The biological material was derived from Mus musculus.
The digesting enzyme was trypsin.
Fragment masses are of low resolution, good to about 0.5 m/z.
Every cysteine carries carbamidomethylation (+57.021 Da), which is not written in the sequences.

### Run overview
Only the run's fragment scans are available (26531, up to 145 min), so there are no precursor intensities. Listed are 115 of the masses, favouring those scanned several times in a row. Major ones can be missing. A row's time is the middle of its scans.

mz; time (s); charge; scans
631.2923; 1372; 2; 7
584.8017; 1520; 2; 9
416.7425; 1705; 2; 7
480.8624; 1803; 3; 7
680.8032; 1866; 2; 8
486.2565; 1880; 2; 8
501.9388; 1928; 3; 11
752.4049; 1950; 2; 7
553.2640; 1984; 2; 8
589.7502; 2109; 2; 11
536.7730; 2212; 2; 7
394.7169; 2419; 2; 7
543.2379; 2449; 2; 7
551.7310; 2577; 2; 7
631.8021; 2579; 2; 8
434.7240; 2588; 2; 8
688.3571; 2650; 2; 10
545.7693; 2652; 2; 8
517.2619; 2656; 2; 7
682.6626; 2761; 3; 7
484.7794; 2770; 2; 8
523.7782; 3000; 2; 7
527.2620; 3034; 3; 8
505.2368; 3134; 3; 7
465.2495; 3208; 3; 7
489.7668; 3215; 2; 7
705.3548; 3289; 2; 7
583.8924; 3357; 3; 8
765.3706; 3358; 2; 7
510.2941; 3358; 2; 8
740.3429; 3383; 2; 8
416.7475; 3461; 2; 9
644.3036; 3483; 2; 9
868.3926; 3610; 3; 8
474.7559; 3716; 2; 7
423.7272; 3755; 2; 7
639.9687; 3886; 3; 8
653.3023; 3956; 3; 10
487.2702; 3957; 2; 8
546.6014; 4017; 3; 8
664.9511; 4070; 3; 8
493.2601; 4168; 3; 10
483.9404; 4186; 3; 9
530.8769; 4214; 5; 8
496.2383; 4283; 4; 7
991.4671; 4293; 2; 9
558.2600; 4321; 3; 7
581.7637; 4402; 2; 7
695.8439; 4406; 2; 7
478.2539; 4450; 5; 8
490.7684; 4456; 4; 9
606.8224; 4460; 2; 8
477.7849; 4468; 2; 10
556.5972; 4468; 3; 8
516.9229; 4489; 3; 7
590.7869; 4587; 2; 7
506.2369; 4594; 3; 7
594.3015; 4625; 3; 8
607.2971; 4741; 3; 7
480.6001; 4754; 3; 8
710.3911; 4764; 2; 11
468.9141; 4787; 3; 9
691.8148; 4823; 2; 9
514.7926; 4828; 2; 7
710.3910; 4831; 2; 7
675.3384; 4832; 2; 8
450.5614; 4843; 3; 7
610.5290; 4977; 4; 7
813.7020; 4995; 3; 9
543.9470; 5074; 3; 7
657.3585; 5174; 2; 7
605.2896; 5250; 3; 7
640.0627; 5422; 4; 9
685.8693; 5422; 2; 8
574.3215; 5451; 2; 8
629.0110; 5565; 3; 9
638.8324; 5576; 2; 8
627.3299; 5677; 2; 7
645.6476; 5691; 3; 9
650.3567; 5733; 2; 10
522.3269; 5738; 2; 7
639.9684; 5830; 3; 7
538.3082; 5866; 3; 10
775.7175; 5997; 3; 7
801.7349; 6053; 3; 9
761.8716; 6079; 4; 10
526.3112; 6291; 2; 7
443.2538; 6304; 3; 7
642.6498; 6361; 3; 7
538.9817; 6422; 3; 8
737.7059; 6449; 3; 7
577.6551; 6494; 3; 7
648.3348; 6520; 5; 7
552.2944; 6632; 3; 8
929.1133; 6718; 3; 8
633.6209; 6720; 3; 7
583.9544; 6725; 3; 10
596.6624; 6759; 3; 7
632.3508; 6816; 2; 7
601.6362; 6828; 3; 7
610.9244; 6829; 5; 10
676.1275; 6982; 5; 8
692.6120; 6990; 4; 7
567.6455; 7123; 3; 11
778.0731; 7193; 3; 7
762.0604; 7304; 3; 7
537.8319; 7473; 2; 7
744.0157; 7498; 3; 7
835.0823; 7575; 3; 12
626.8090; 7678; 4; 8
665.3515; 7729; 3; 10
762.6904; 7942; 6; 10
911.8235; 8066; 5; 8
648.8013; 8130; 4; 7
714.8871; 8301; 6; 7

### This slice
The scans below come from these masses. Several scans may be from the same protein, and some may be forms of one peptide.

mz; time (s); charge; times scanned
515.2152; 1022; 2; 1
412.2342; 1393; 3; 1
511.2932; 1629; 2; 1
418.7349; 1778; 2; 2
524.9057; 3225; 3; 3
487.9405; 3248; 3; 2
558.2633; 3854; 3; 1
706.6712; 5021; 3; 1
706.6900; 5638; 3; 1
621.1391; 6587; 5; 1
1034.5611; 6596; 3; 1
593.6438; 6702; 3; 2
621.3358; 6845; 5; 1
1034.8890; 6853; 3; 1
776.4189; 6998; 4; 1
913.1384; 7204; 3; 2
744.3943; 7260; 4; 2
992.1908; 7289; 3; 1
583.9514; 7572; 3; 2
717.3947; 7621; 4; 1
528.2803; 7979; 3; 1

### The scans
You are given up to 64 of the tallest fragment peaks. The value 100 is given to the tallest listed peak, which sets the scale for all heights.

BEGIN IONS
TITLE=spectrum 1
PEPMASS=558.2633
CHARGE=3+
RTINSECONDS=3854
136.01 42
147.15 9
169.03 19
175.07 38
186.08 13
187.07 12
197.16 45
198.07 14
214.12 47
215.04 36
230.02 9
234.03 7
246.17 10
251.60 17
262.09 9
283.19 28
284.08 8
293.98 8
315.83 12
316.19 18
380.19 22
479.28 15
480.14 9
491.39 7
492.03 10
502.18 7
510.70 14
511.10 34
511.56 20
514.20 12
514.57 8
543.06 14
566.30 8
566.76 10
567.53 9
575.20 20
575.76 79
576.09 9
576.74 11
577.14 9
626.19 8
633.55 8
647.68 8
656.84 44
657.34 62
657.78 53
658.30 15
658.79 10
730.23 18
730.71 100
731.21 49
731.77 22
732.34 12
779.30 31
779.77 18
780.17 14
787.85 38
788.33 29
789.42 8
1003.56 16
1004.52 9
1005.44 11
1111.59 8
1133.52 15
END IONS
Peptide call: VNFYETCEERVAR (prob. 0.99)
Source protein: Complement C5 (C5, P06684)
Labelled peaks:
mz,ion
730.71,y11^2
575.76,y9^2
214.12,b2
197.16,b2-NH3
656.84,y10^2
136.01,imm Y
787.85,y12^2
175.07,y1
511.10,y8^2
380.19,y6^2
186.08,a2
315.83,y5^2
246.17,y2
566.30,y9-H2O^2

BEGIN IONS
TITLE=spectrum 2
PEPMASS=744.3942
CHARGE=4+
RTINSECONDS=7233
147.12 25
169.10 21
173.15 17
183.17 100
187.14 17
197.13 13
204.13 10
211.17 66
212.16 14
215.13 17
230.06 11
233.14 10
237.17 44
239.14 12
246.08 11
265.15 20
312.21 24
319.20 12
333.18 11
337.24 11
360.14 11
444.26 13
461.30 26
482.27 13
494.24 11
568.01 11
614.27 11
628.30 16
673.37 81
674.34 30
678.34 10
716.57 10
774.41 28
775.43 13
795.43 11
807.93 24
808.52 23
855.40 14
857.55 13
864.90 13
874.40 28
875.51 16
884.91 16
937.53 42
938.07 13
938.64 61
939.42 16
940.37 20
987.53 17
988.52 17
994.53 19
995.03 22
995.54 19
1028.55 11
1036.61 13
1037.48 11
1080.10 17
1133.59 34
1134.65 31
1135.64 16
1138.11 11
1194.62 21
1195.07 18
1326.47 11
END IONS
Peptide call: IPITYNN[+0.9840]GILFIHTDKPVYTPDQSVK (prob. 0.65); else IPITYN[+0.9840]NGILFIHTDKPVYTPDQSVK (prob. 0.15)
Localization is not certain.
Source protein: Complement C5 (C5, P06684), if the peptide is right
Labelled peaks for the first candidate:
mz,ion
183.17,a2
673.37,y6
211.17,b2
937.53,y8
1133.59,y10
674.34,y6 13C
774.41,y7
874.40,b8
461.30,y4
147.12,y1
807.93,y14^2
995.03,y17^2
987.53,b9
875.51,b8 13C
1036.61,y9
857.55,b15^2
444.26,y4-NH3
775.43,y7 13C
938.07,y16^2
246.08,y2
337.24,y6^2
1037.48,y9 13C
1326.47,y23^2
333.18,y3

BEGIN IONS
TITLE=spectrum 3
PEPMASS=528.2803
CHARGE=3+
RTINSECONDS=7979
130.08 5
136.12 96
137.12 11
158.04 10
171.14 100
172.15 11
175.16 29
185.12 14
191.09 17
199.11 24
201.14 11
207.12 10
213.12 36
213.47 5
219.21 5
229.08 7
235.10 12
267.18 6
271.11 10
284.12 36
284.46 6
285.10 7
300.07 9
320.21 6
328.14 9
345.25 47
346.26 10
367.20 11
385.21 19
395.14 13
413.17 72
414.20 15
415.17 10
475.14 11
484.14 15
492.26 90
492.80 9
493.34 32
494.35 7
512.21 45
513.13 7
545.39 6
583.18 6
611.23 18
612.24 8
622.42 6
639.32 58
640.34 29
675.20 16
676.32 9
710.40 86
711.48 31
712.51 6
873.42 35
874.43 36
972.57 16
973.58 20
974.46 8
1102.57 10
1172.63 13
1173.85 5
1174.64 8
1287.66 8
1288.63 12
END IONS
Peptide call: VVPDAEVYAFFGLR (prob. 0.99)
Source protein: Complement C5 (C5, P06684)
Labelled peaks:
mz,ion
171.14,a2
136.12,imm Y
492.26,y4
710.40,y6 or b7
639.32,y5
345.25,y3
873.42,y7 or b8
175.16,y1
640.34,y5 13C
199.11,b2
611.23,b6
972.57,y8
1172.63,y10
271.11,y2-NH3
158.04,y1-NH3
328.14,y3-NH3
1287.66,y11
612.24,b6 13C
622.42,y5-NH3
320.21,y5^2

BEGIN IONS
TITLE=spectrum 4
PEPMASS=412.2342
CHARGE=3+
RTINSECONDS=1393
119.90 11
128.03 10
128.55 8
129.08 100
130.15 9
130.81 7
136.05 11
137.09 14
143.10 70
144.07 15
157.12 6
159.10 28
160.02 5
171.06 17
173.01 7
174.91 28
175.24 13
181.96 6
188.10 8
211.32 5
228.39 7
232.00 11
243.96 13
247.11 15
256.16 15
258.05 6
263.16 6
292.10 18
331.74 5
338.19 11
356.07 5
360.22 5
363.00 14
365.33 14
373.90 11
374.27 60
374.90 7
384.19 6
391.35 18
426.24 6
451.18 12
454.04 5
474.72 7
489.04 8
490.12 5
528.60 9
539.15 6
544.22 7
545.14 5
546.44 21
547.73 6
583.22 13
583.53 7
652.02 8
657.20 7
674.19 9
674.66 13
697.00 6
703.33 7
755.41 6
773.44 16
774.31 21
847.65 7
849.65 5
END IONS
Peptide call: AVYKVQGN[+0.9840]AKR (prob. 0.98)
Source protein: Complement C5 (C5, P06684)
Labelled peaks:
mz,ion
143.10,a2
374.27,y3
174.91,y1
546.44,y5
171.06,b2
773.44,y7
451.18,y8^2
232.00,b4^2
136.05,imm Y
373.90,b7^2
674.19,y6
157.12,y1-H2O

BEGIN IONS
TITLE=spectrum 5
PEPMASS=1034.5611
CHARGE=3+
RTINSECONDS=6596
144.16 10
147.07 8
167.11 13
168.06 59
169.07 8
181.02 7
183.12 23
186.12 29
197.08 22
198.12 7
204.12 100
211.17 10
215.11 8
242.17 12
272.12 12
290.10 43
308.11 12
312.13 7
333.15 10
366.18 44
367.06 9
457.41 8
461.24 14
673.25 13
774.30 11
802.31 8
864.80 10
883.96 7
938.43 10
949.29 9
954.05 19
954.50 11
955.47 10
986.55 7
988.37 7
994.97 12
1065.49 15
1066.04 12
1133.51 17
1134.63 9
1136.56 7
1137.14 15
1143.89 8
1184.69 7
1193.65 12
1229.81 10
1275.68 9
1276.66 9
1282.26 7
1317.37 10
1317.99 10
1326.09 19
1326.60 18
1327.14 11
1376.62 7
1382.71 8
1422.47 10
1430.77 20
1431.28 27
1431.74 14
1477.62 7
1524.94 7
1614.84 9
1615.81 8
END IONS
Peptide call: KIPITYNNGILFIHTDKPVYTPDQSVK (prob. 0.99)
Source protein: Complement C5 (C5, P06684)
Labelled peaks:
mz,ion
1430.77,y25^2
1326.09,y23^2
1133.51,y10
461.24,y4
673.25,y6
167.11,y3^2
242.17,b2
1193.65,y21^2
994.97,y17^2
774.30,y7
954.50,y25^3
864.80,y15^2
333.15,y3
938.43,y16^2
1614.84,y14
1134.63,y10 13C
1615.81,y14 13C
147.07,y1
1382.71,y24^2
1477.62,y13
1376.62,y12
1136.56,y20^2
1184.69,y21-H2O^2

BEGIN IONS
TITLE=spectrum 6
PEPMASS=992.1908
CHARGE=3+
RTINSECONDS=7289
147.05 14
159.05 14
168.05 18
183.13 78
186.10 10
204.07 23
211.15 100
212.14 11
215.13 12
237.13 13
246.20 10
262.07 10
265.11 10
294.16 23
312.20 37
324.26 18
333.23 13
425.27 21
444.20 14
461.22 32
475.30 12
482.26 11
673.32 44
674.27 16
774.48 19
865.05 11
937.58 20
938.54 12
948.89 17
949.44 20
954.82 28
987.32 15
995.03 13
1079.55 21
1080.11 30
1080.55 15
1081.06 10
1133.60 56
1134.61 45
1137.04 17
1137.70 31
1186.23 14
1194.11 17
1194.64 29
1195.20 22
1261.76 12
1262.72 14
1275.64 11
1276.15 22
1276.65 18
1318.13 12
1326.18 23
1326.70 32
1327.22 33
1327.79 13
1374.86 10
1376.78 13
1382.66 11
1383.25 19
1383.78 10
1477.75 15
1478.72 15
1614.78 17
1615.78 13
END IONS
Compared with scan 5, this peptide measures about 127.11 Da lighter. The peaks in common include that scan's y13, y14, y17^2, y20^2, y21^2, y23^2, y24^2 and y25^3.
Peptide call: IPITYNN[+0.9840]GILFIHTDKPVYTPDQSVK (prob. 0.70)
Source protein: Complement C5 (C5, P06684), if the peptide is right
Labelled peaks:
mz,ion
211.15,b2
183.13,a2
1133.60,y10
1134.61,y10 13C
673.32,y6
461.22,y4
954.82,y25^3
1326.18,y23^2
1276.15,y22^2
425.27,b4
1079.55,y19^2
774.48,y7
324.26,b3
1194.11,y21^2
1137.04,y20^2
1614.78,y14
674.27,y6 13C
1478.72,y13 13C
1477.75,y13
444.20,y4-NH3
147.05,y1
1376.78,y12
1615.78,y14 13C
333.23,y3
995.03,y17^2
1261.76,y11
1382.66,y24^2
246.20,y2

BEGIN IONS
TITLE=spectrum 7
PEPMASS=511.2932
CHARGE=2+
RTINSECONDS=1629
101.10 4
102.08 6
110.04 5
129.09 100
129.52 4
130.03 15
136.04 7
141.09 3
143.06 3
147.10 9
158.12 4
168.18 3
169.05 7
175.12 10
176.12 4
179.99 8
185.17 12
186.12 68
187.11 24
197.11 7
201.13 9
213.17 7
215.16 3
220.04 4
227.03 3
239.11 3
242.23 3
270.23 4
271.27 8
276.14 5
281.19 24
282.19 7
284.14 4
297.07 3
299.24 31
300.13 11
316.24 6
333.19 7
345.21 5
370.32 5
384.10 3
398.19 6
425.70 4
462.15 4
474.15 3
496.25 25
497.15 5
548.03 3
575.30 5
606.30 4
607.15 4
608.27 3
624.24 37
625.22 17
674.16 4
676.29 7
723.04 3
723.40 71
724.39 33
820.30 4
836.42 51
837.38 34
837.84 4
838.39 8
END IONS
Peptide call: GKIVQYGTR (prob. 0.99)
Source protein: Complement C5 (C5, P06684)
Labelled peaks:
mz,ion
723.40,y6
186.12,b2
836.42,y7
624.24,y5
837.38,y7 13C
724.39,y6 13C
299.24,b3
496.25,y4
281.19,b3-H2O
625.22,y5 13C
175.12,y1
271.27,a3
333.19,y3
169.05,b2-NH3
136.04,imm Y
316.24,y3-NH3
398.19,b4
497.15,y4 13C
370.32,a4
276.14,y2
606.30,y5-H2O
168.18,b2-H2O

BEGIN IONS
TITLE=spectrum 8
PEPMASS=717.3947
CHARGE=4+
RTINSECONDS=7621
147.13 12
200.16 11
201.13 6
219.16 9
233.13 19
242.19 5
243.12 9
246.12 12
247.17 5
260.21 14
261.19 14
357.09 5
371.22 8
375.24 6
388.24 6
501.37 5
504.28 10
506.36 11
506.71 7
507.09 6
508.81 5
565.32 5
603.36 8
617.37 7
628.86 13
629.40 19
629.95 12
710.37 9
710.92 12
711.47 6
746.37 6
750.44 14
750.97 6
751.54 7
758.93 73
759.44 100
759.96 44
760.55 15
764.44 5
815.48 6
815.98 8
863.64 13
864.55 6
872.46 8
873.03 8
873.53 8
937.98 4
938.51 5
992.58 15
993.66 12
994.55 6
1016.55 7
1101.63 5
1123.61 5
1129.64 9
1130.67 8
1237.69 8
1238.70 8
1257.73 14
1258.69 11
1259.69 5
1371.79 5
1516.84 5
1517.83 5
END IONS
Peptide call: VFKEVFLEMNIPYSVVRGEQIQLK (prob. 0.99)
Source protein: Complement C5 (C5, P06684)
Labelled peaks:
mz,ion
758.93,y13^2
629.40,y5
992.58,b8
750.44,b6
260.21,y2
628.86,y11^2
863.64,b7 or y15-H2O^2
147.13,y1
506.36,y13^3
504.28,b4
243.12,y2-NH3
710.37,y12^2
219.16,a2
1238.70,y11-H2O
1237.69,b10
371.22,y3-NH3
872.46,y15^2
603.36,b5
388.24,y3
375.24,b3
1516.84,y13
1517.83,y13 13C
501.37,y4
247.17,b2
242.19,y2-H2O
1123.61,b9
937.98,y16^2

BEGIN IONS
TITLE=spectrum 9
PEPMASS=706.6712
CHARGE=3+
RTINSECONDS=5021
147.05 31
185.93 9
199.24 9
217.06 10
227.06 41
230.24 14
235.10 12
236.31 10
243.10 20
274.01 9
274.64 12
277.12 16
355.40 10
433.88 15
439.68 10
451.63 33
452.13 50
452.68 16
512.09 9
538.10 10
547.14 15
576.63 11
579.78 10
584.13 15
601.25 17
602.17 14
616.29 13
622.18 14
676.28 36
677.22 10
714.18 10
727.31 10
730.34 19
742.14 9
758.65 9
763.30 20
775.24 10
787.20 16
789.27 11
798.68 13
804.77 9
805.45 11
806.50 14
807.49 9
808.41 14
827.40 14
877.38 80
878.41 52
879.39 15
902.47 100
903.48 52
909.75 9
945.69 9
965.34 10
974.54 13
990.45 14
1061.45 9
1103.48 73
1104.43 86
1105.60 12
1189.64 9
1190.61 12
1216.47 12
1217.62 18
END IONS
Peptide call: FEIRTDDPELPEENQASK (prob. 0.99)
Source protein: Complement C5 (C5, P06684)
Labelled peaks:
mz,ion
902.47,y8
877.38,b7
1103.48,b9
878.41,b7 13C
903.48,y8 13C
676.28,y6
451.63,y8^2
147.05,y1
277.12,b2
547.14,y5
974.54,b8
1216.47,b10
805.45,y7
217.06,y2-NH3 or y4^2
677.22,y6 13C

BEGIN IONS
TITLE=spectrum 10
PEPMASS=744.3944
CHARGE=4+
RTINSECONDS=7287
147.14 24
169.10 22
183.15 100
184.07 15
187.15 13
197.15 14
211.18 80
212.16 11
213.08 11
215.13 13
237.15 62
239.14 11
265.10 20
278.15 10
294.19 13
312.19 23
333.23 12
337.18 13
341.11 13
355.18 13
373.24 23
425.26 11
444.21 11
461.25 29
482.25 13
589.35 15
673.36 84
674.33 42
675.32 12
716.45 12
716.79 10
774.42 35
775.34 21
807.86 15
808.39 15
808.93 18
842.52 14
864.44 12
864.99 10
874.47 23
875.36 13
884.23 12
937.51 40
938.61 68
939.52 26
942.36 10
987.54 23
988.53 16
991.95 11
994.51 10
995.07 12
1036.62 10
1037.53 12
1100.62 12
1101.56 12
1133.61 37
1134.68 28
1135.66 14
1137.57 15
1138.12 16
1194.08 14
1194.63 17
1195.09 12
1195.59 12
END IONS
Relative to scan 5, the neutral mass is about 127.11 Da lighter. Shared peaks include scan 5's y3, y4, y6, y7, y10, y15^2, y17^2 and y21^2.
Peptide call: IPITYNN[+0.9840]GILFIHTDKPVYTPDQSVK (prob. 0.80); else IPITYN[+0.9840]NGILFIHTDKPVYTPDQSVK (prob. 0.10)
Localization is not certain.
Source protein: Complement C5 (C5, P06684)
Labelled peaks for the first candidate:
mz,ion
183.15,a2
673.36,y6
211.18,b2
674.33,y6 13C
937.51,y8
1133.61,y10
774.42,y7
461.25,y4
1134.68,y10 13C
147.14,y1
987.54,b9
874.47,b8
775.34,y7 13C
988.53,b9 13C
1137.57,y20^2
808.39,y14^2
1194.08,y21^2
337.18,y6^2
875.36,b8 13C
1101.56,b19^2
864.44,y15^2
1100.62,b10
333.23,y3
425.26,b4
994.51,y17^2
1036.62,y9

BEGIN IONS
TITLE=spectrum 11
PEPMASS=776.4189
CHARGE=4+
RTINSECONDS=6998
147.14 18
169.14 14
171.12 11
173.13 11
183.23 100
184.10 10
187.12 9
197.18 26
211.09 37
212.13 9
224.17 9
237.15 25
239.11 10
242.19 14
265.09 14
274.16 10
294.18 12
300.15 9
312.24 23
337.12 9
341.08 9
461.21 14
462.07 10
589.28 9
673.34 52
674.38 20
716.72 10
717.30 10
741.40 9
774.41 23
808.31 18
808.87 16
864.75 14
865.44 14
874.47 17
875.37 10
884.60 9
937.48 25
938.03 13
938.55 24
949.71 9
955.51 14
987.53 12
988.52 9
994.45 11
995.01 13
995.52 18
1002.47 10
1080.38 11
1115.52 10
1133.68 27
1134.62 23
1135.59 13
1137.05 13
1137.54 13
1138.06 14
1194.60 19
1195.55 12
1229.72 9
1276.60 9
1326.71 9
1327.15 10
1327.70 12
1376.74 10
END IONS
Relative to scan 5, the neutral mass is about 0.99 Da heavier. Recurring here: that scan's y6, y7, y10, y12, y15^2, y16^2, y17^2 and y20^2.
Peptide call: KIPITYNN[+0.9840]GILFIHTDKPVYTPDQSVK (prob. 0.85)
Source protein: Complement C5 (C5, P06684)
Labelled peaks:
mz,ion
673.34,y6
1133.68,y10
937.48,y8
1134.62,y10 13C
774.41,y7
674.38,y6 13C
1194.60,y21^2
147.14,y1
242.19,b2
864.75,y15^2
461.21,y4
1137.05,y20^2
938.03,y16^2
995.01,y17^2
1002.47,b9
1376.74,y12
1115.52,b10 or y10-H2O
224.17,b2-H2O

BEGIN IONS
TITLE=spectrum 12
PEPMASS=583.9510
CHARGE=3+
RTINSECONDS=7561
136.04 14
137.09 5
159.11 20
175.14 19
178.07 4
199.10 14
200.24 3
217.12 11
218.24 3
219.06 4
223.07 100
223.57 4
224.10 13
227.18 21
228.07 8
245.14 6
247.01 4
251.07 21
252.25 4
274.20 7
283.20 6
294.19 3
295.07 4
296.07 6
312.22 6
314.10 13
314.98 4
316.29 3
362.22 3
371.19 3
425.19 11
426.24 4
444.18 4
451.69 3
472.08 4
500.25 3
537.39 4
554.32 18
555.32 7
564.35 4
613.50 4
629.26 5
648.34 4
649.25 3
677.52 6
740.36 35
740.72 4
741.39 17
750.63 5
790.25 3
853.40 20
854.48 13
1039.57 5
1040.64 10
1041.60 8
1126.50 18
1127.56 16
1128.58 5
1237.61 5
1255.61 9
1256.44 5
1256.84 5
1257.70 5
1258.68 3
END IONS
Peptide call: SYFPESWLWEIHR (prob. 0.99)
Source protein: Complement C5 (C5, P06684)
Labelled peaks:
mz,ion
223.07,a2
740.36,y5
251.07,b2
159.11,imm W
853.40,y6
175.14,y1
1126.50,y8
554.32,y4
1127.56,y8 13C
136.04,imm Y
854.48,y6 13C
425.19,y3
1255.61,y9
555.32,y4 13C
312.22,y2
1237.61,y9-H2O
1256.44,y9 13C
1039.57,y7
426.24,y3 13C
294.19,y2-H2O

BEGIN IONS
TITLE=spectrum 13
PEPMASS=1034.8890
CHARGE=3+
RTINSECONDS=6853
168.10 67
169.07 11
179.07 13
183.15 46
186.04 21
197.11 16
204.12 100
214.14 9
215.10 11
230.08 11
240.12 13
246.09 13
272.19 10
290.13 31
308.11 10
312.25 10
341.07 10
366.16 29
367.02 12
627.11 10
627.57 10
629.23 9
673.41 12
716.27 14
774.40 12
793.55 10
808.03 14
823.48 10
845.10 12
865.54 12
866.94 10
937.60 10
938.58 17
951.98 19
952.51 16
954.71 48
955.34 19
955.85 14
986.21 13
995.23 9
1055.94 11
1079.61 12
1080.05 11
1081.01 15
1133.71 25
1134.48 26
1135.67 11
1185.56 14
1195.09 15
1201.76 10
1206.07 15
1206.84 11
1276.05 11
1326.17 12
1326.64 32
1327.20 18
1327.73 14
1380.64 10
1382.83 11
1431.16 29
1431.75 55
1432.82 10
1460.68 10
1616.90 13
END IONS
The same neutral mass as scan 11, at another charge, but 2 min earlier. Shared peaks include scan 11's y6, y7, y8 and y10.
Peptide call: KIPITYNN[+0.9840]GILFIHTDKPVYTPDQSVK (prob. 0.70); else KIPITYN[+0.9840]NGILFIHTDKPVYTPDQSVK (prob. 0.05)
Localization is not certain.
Source protein: Complement C5 (C5, P06684), if the peptide is right
Labelled peaks for the first candidate:
mz,ion
954.71,y25^3
1326.64,y23^2
1431.16,y25^2
1133.71,y10
716.27,b6
808.03,y14^2
246.09,y2
774.40,y7
673.41,y6
1079.61,y19^2
1276.05,y22^2
1382.83,y24^2
937.60,y8
214.14,a2

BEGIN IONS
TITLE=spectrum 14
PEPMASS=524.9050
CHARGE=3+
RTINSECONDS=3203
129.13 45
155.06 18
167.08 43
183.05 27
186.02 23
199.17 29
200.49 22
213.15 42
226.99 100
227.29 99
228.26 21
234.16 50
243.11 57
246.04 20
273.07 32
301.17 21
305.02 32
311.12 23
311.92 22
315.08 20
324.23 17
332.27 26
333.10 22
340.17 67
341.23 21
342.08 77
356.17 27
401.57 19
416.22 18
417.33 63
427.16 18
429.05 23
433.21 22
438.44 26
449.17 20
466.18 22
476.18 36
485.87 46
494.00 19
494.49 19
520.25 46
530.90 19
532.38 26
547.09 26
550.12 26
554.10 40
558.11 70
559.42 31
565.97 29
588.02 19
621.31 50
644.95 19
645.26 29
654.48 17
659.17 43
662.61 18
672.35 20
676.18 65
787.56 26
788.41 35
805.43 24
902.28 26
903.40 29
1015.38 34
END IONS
Relative to scan 9, this peptide measures about 545.30 Da lighter. Recurring here: scan 9's y5, y6 and y8. Shifted by that mass: scan 9's b8 to 429.05 (b4 here), b9 to 558.11 (b5 here).
Peptide call: TDDPELPEENQASK (prob. 0.99)
Source protein: Complement C5 (C5, P06684)
Labelled peaks:
mz,ion
558.11,b5
676.18,y6
621.31,y11^2
234.16,y2
1015.38,y9
305.02,y3
902.28,y8
547.09,y5
429.05,b4
433.21,y4
449.17,b8^2

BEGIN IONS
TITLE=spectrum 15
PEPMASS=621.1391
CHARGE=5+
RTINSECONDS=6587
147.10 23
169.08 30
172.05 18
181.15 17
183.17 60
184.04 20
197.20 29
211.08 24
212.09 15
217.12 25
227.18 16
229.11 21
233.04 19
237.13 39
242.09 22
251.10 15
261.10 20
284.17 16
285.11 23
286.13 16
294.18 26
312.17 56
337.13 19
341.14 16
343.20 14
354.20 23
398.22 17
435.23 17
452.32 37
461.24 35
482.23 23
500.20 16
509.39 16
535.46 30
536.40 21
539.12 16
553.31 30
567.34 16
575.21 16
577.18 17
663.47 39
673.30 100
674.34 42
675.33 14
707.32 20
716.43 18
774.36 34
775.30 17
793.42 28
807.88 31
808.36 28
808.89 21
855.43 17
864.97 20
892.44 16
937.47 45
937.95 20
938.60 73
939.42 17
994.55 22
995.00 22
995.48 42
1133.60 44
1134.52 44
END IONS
Same neutral mass as scan 5, in a different charge state and at about the same time. Recurring here: that scan's b2, y1, y4, y6, y7, y10, y16^2 and y17^2.
Peptide call: KIPITYNNGILFIHTDKPVYTPDQSVK (prob. 0.99)
Source protein: Complement C5 (C5, P06684)
Labelled peaks:
mz,ion
673.30,y6
937.47,y8
1133.60,y10
674.34,y6 13C
663.47,y17^3
452.32,b4
461.24,y4
774.36,y7
807.88,y14^2
553.31,b5
147.10,y1
242.09,b2
994.55,y17^2
229.11,y2-NH3
937.95,y16^2
337.13,y6^2
716.43,b6
775.30,y7 13C
435.23,b4-NH3
567.34,y10^2

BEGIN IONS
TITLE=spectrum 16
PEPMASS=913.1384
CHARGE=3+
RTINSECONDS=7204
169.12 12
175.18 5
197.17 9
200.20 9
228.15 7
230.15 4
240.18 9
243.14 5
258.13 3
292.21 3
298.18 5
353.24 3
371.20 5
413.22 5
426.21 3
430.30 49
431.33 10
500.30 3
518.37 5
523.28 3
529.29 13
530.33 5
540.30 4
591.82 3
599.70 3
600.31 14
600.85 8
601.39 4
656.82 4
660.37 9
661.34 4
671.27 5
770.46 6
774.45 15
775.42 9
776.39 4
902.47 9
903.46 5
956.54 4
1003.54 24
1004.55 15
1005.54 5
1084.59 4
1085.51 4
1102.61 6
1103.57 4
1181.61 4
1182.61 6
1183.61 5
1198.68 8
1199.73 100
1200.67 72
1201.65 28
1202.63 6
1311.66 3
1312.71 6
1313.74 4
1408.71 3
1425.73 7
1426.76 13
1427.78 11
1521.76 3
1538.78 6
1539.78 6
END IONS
Peptide call: EKLFSSTYQNINIPVTQNMVPSAR (prob. 0.99)
Source protein: Complement C5 (C5, P06684)
Labelled peaks:
mz,ion
1199.73,y11
1200.67,y11 13C
430.30,y4
1003.54,y9
774.45,y7
1004.55,y9 13C
1426.76,y13
529.29,y5
1427.78,y13 13C
431.33,y4 13C
902.47,y8
660.37,y6
240.18,b2-H2O
1198.68,b10
1425.73,b12
228.15,y2-H2O
1312.71,y12
1538.78,b13
1182.61,y11-NH3
1102.61,y10
903.46,y8 13C
518.37,b4
175.18,y1
1183.61,y11-NH3 13C
530.33,y5 13C
371.20,b3
413.22,y4-NH3
1085.51,y10-NH3
1313.74,y12 13C
1103.57,y10 13C
230.15,a2
956.54,b8
661.34,y6 13C
1311.66,b11
500.30,b4-H2O
258.13,b2
353.24,b3-H2O

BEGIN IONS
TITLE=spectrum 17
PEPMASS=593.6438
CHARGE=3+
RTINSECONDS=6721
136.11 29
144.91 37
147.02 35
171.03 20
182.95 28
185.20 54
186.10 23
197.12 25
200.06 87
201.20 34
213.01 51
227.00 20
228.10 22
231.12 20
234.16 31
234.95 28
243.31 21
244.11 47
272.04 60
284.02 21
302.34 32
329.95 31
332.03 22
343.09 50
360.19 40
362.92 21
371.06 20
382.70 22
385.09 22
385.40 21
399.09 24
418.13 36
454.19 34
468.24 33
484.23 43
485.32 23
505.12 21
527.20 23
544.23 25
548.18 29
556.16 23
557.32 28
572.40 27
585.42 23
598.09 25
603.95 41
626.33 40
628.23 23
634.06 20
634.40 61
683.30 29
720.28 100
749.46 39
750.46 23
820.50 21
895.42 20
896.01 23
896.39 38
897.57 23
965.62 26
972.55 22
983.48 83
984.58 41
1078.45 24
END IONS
Peptide call: LVDGVAQISFDSETAVK (prob. 0.99)
Source protein: Complement C5 (C5, P06684)
Labelled peaks:
mz,ion
983.48,y9
634.40,y6
185.20,a2
213.01,b2
484.23,b5
984.58,y9 13C
749.46,y7
896.39,y8
418.13,y4
147.02,y1
683.30,b7
399.09,b8^2
750.46,y7 13C
897.57,y8 13C
385.09,b4
228.10,y2-H2O

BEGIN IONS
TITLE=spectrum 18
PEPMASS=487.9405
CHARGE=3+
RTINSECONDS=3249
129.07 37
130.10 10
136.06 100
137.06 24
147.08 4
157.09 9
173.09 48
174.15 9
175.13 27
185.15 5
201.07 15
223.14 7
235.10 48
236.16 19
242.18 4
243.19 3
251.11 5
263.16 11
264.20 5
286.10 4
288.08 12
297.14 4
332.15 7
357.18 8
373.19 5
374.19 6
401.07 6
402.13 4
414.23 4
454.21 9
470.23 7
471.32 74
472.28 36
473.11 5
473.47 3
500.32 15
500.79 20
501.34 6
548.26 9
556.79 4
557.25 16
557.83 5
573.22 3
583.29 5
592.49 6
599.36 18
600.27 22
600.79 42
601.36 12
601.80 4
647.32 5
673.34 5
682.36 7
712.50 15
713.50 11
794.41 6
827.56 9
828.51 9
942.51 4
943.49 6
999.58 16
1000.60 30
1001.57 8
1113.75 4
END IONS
Peptide call: VYSLGDDLKPAKR (prob. 0.99)
Source protein: Complement C5 (C5, P06684)
Labelled peaks:
mz,ion
136.06,imm Y
471.32,y4
235.10,a2
600.79,y11^2
175.13,y1
599.36,y5
557.25,y10^2
999.58,y9
712.50,y6
500.32,y9^2
263.16,b2
827.56,y7
454.21,y4-NH3
157.09,y1-H2O
332.15,b3-H2O
374.19,y3
942.51,y8
414.23,y7^2

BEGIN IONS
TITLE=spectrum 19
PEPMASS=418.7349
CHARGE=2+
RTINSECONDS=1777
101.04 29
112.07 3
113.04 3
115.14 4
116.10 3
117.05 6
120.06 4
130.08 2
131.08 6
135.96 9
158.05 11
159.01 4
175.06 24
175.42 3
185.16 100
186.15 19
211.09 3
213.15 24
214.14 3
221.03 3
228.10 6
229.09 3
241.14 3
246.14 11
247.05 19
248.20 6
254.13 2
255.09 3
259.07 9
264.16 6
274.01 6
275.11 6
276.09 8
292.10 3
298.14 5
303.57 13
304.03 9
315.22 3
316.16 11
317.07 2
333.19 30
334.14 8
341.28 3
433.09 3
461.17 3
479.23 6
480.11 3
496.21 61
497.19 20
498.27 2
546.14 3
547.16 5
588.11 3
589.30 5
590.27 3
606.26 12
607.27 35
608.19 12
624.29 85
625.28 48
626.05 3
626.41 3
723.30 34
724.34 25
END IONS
Compared with scan 7, the neutral mass is about 185.12 Da lighter. Recurring here: that scan's y1, y2, y3, y4, y5 and y6. Moved by the same mass: scan 7's b4 to 213.15 (b2 here).
Peptide call: IVQYGTR (prob. 0.99)
Source protein: Complement C5 (C5, P06684)
Labelled peaks:
mz,ion
185.16,a2
624.29,y5
496.21,y4
607.27,y5-NH3
723.30,y6
333.19,y3
213.15,b2
175.06,y1
497.19,y4 13C
303.57,y5-H2O^2
606.26,y5-H2O
608.19,y5-NH3 13C
316.16,y3-NH3
158.05,y1-NH3
259.07,y2-NH3
135.96,imm Y
276.09,y2
479.23,y4-NH3
341.28,b3
315.22,y3-H2O

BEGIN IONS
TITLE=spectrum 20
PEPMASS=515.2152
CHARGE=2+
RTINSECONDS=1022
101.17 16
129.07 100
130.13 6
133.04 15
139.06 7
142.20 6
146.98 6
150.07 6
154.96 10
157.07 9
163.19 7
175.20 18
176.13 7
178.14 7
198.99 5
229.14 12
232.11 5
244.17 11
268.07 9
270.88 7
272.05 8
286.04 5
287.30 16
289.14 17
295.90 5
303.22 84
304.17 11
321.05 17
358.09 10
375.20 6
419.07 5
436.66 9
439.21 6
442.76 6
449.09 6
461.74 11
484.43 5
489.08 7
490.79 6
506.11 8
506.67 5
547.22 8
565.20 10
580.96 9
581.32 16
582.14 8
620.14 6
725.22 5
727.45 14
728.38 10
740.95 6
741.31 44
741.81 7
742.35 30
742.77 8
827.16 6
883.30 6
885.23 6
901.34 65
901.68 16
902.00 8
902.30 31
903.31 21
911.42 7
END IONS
Peptide call: KCCYDGAR (prob. 0.99)
Source protein: Complement C5 (C5, P06684)
Labelled peaks:
mz,ion
303.22,y3
901.34,y7
741.31,y6
175.20,y1
289.14,b2
101.17,a1
581.32,y5
229.14,y2-NH3
157.07,y1-H2O
272.05,b2-NH3
506.11,precursor-H2O^2
883.30,y7-H2O
449.09,b3

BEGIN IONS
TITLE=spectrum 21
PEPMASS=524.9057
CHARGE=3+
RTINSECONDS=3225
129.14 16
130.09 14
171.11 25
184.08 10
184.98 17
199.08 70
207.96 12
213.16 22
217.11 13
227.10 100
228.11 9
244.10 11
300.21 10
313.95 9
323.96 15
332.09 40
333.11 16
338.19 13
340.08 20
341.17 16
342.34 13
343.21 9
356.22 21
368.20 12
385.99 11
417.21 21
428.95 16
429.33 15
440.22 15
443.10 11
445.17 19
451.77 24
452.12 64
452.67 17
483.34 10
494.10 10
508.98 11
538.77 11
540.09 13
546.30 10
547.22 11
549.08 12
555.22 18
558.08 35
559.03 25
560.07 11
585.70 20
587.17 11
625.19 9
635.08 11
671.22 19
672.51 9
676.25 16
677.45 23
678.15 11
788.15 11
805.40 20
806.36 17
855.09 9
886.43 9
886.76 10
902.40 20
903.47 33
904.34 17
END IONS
The same precursor as scan 14 and at about the same time. Shared peaks include scan 14's b5, y5, y6 and y8.
Peptide call: TDDPELPEENQASK (prob. 0.99)
Source protein: Complement C5 (C5, P06684)
Labelled peaks:
mz,ion
199.08,b2-H2O
452.12,y8^2
332.09,b3
558.08,b5
805.40,y7
902.40,y8
671.22,b6
676.25,y6
547.22,y5

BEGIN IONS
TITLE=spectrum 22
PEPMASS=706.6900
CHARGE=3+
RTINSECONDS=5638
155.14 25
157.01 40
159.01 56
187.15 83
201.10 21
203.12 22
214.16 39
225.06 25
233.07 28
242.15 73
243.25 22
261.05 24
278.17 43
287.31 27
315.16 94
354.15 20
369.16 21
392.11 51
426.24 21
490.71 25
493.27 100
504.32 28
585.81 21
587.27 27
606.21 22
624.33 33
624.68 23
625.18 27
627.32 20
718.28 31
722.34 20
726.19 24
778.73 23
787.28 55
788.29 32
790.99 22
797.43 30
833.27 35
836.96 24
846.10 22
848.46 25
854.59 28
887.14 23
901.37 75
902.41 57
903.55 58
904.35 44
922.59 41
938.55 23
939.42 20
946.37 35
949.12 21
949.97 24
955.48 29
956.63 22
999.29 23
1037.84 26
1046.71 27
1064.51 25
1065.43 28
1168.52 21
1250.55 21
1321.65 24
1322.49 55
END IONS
Peptide call: GEQIQLKGTVYNYMTSGTK (prob. 0.99)
Source protein: Complement C5 (C5, P06684)
Labelled peaks:
mz,ion
493.27,y5
315.16,b3
187.15,b2
901.37,y8
159.01,a2
787.28,y7
392.11,y4
624.33,y6
788.29,y7 13C
797.43,b7
955.48,b9
854.59,b8
1064.51,y9
836.96,y15-H2O^2
1321.65,y12
956.63,b9 13C
846.10,y15^2
606.21,y6-H2O

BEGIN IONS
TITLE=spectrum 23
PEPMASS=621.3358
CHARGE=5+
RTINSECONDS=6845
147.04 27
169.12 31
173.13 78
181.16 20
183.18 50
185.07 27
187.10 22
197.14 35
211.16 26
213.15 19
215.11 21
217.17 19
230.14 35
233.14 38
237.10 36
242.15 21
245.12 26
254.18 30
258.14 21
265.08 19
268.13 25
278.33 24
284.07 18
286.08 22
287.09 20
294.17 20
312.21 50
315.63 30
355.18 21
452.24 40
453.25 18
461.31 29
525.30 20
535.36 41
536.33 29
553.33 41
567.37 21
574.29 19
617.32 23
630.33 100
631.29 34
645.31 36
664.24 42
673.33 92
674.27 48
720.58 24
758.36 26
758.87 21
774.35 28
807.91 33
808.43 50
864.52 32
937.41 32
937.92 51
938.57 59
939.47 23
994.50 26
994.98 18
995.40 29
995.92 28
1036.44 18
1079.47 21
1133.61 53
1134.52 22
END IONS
Same neutral mass as scan 11, at another charge, but 3 min earlier. Shared peaks include scan 11's b2, y1, y4, y6, y7, y8, y10 and y16^2.
Peptide call: KIPITYNN[+0.9840]GILFIHTDKPVYTPDQSVK (prob. 0.85); else KIPITYN[+0.9840]NGILFIHTDKPVYTPDQSVK (prob. 0.10)
Localization is not certain.
Source protein: Complement C5 (C5, P06684)
Labelled peaks for the first candidate:
mz,ion
673.33,y6
1133.61,y10
937.92,y16^2
674.27,y6 13C
553.33,b5
535.36,b5-H2O
452.24,b4
807.91,y14^2
937.41,y8
461.31,y4
774.35,y7
147.04,y1
994.50,y17^2
1134.52,y10 13C
567.37,y10^2
1079.47,y19^2
242.15,b2
525.30,a5
1036.44,y9

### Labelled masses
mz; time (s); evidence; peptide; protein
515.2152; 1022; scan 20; KCCYDGAR; C5
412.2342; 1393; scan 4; AVYKVQGN[+0.9840]AKR; C5
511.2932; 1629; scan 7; GKIVQYGTR; C5
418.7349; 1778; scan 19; IVQYGTR; C5
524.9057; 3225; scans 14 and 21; TDDPELPEENQASK; C5
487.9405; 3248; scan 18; VYSLGDDLKPAKR; C5
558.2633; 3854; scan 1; VNFYETCEERVAR; C5
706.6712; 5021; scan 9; FEIRTDDPELPEENQASK; C5
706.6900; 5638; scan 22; GEQIQLKGTVYNYMTSGTK; C5
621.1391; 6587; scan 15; KIPITYNNGILFIHTDKPVYTPDQSVK; C5
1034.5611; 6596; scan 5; KIPITYNNGILFIHTDKPVYTPDQSVK; C5
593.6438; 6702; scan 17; LVDGVAQISFDSETAVK; C5
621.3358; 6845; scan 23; KIPITYNN[+0.9840]GILFIHTDKPVYTPDQSVK (site uncertain); C5
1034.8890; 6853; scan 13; KIPITYNN[+0.9840]GILFIHTDKPVYTPDQSVK (uncertain); C5, if the peptide is right
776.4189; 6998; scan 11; KIPITYNN[+0.9840]GILFIHTDKPVYTPDQSVK; C5
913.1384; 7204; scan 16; EKLFSSTYQNINIPVTQNMVPSAR; C5
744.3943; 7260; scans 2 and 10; IPITYNN[+0.9840]GILFIHTDKPVYTPDQSVK (site uncertain); C5
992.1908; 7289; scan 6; IPITYNN[+0.9840]GILFIHTDKPVYTPDQSVK (uncertain); C5, if the peptide is right
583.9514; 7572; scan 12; SYFPESWLWEIHR; C5
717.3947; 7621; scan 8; VFKEVFLEMNIPYSVVRGEQIQLK; C5
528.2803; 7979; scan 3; VVPDAEVYAFFGLR; C5

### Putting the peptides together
- Scans 1, 3, 4, 5, 7, 8, 9, 10, 11, 12, 14, 15, 16, 17, 18, 19, 20, 21, 22 and 23: 16 peptides of Complement C5 (C5, P06684). These scans cover residues 116-142, 145-157, 259-272, 292-308, 433-450, 507-539, 608-618, 701-721, 771-783 and 823-858 of its 1680 residues. Scans 2, 6 and 13 may belong here too.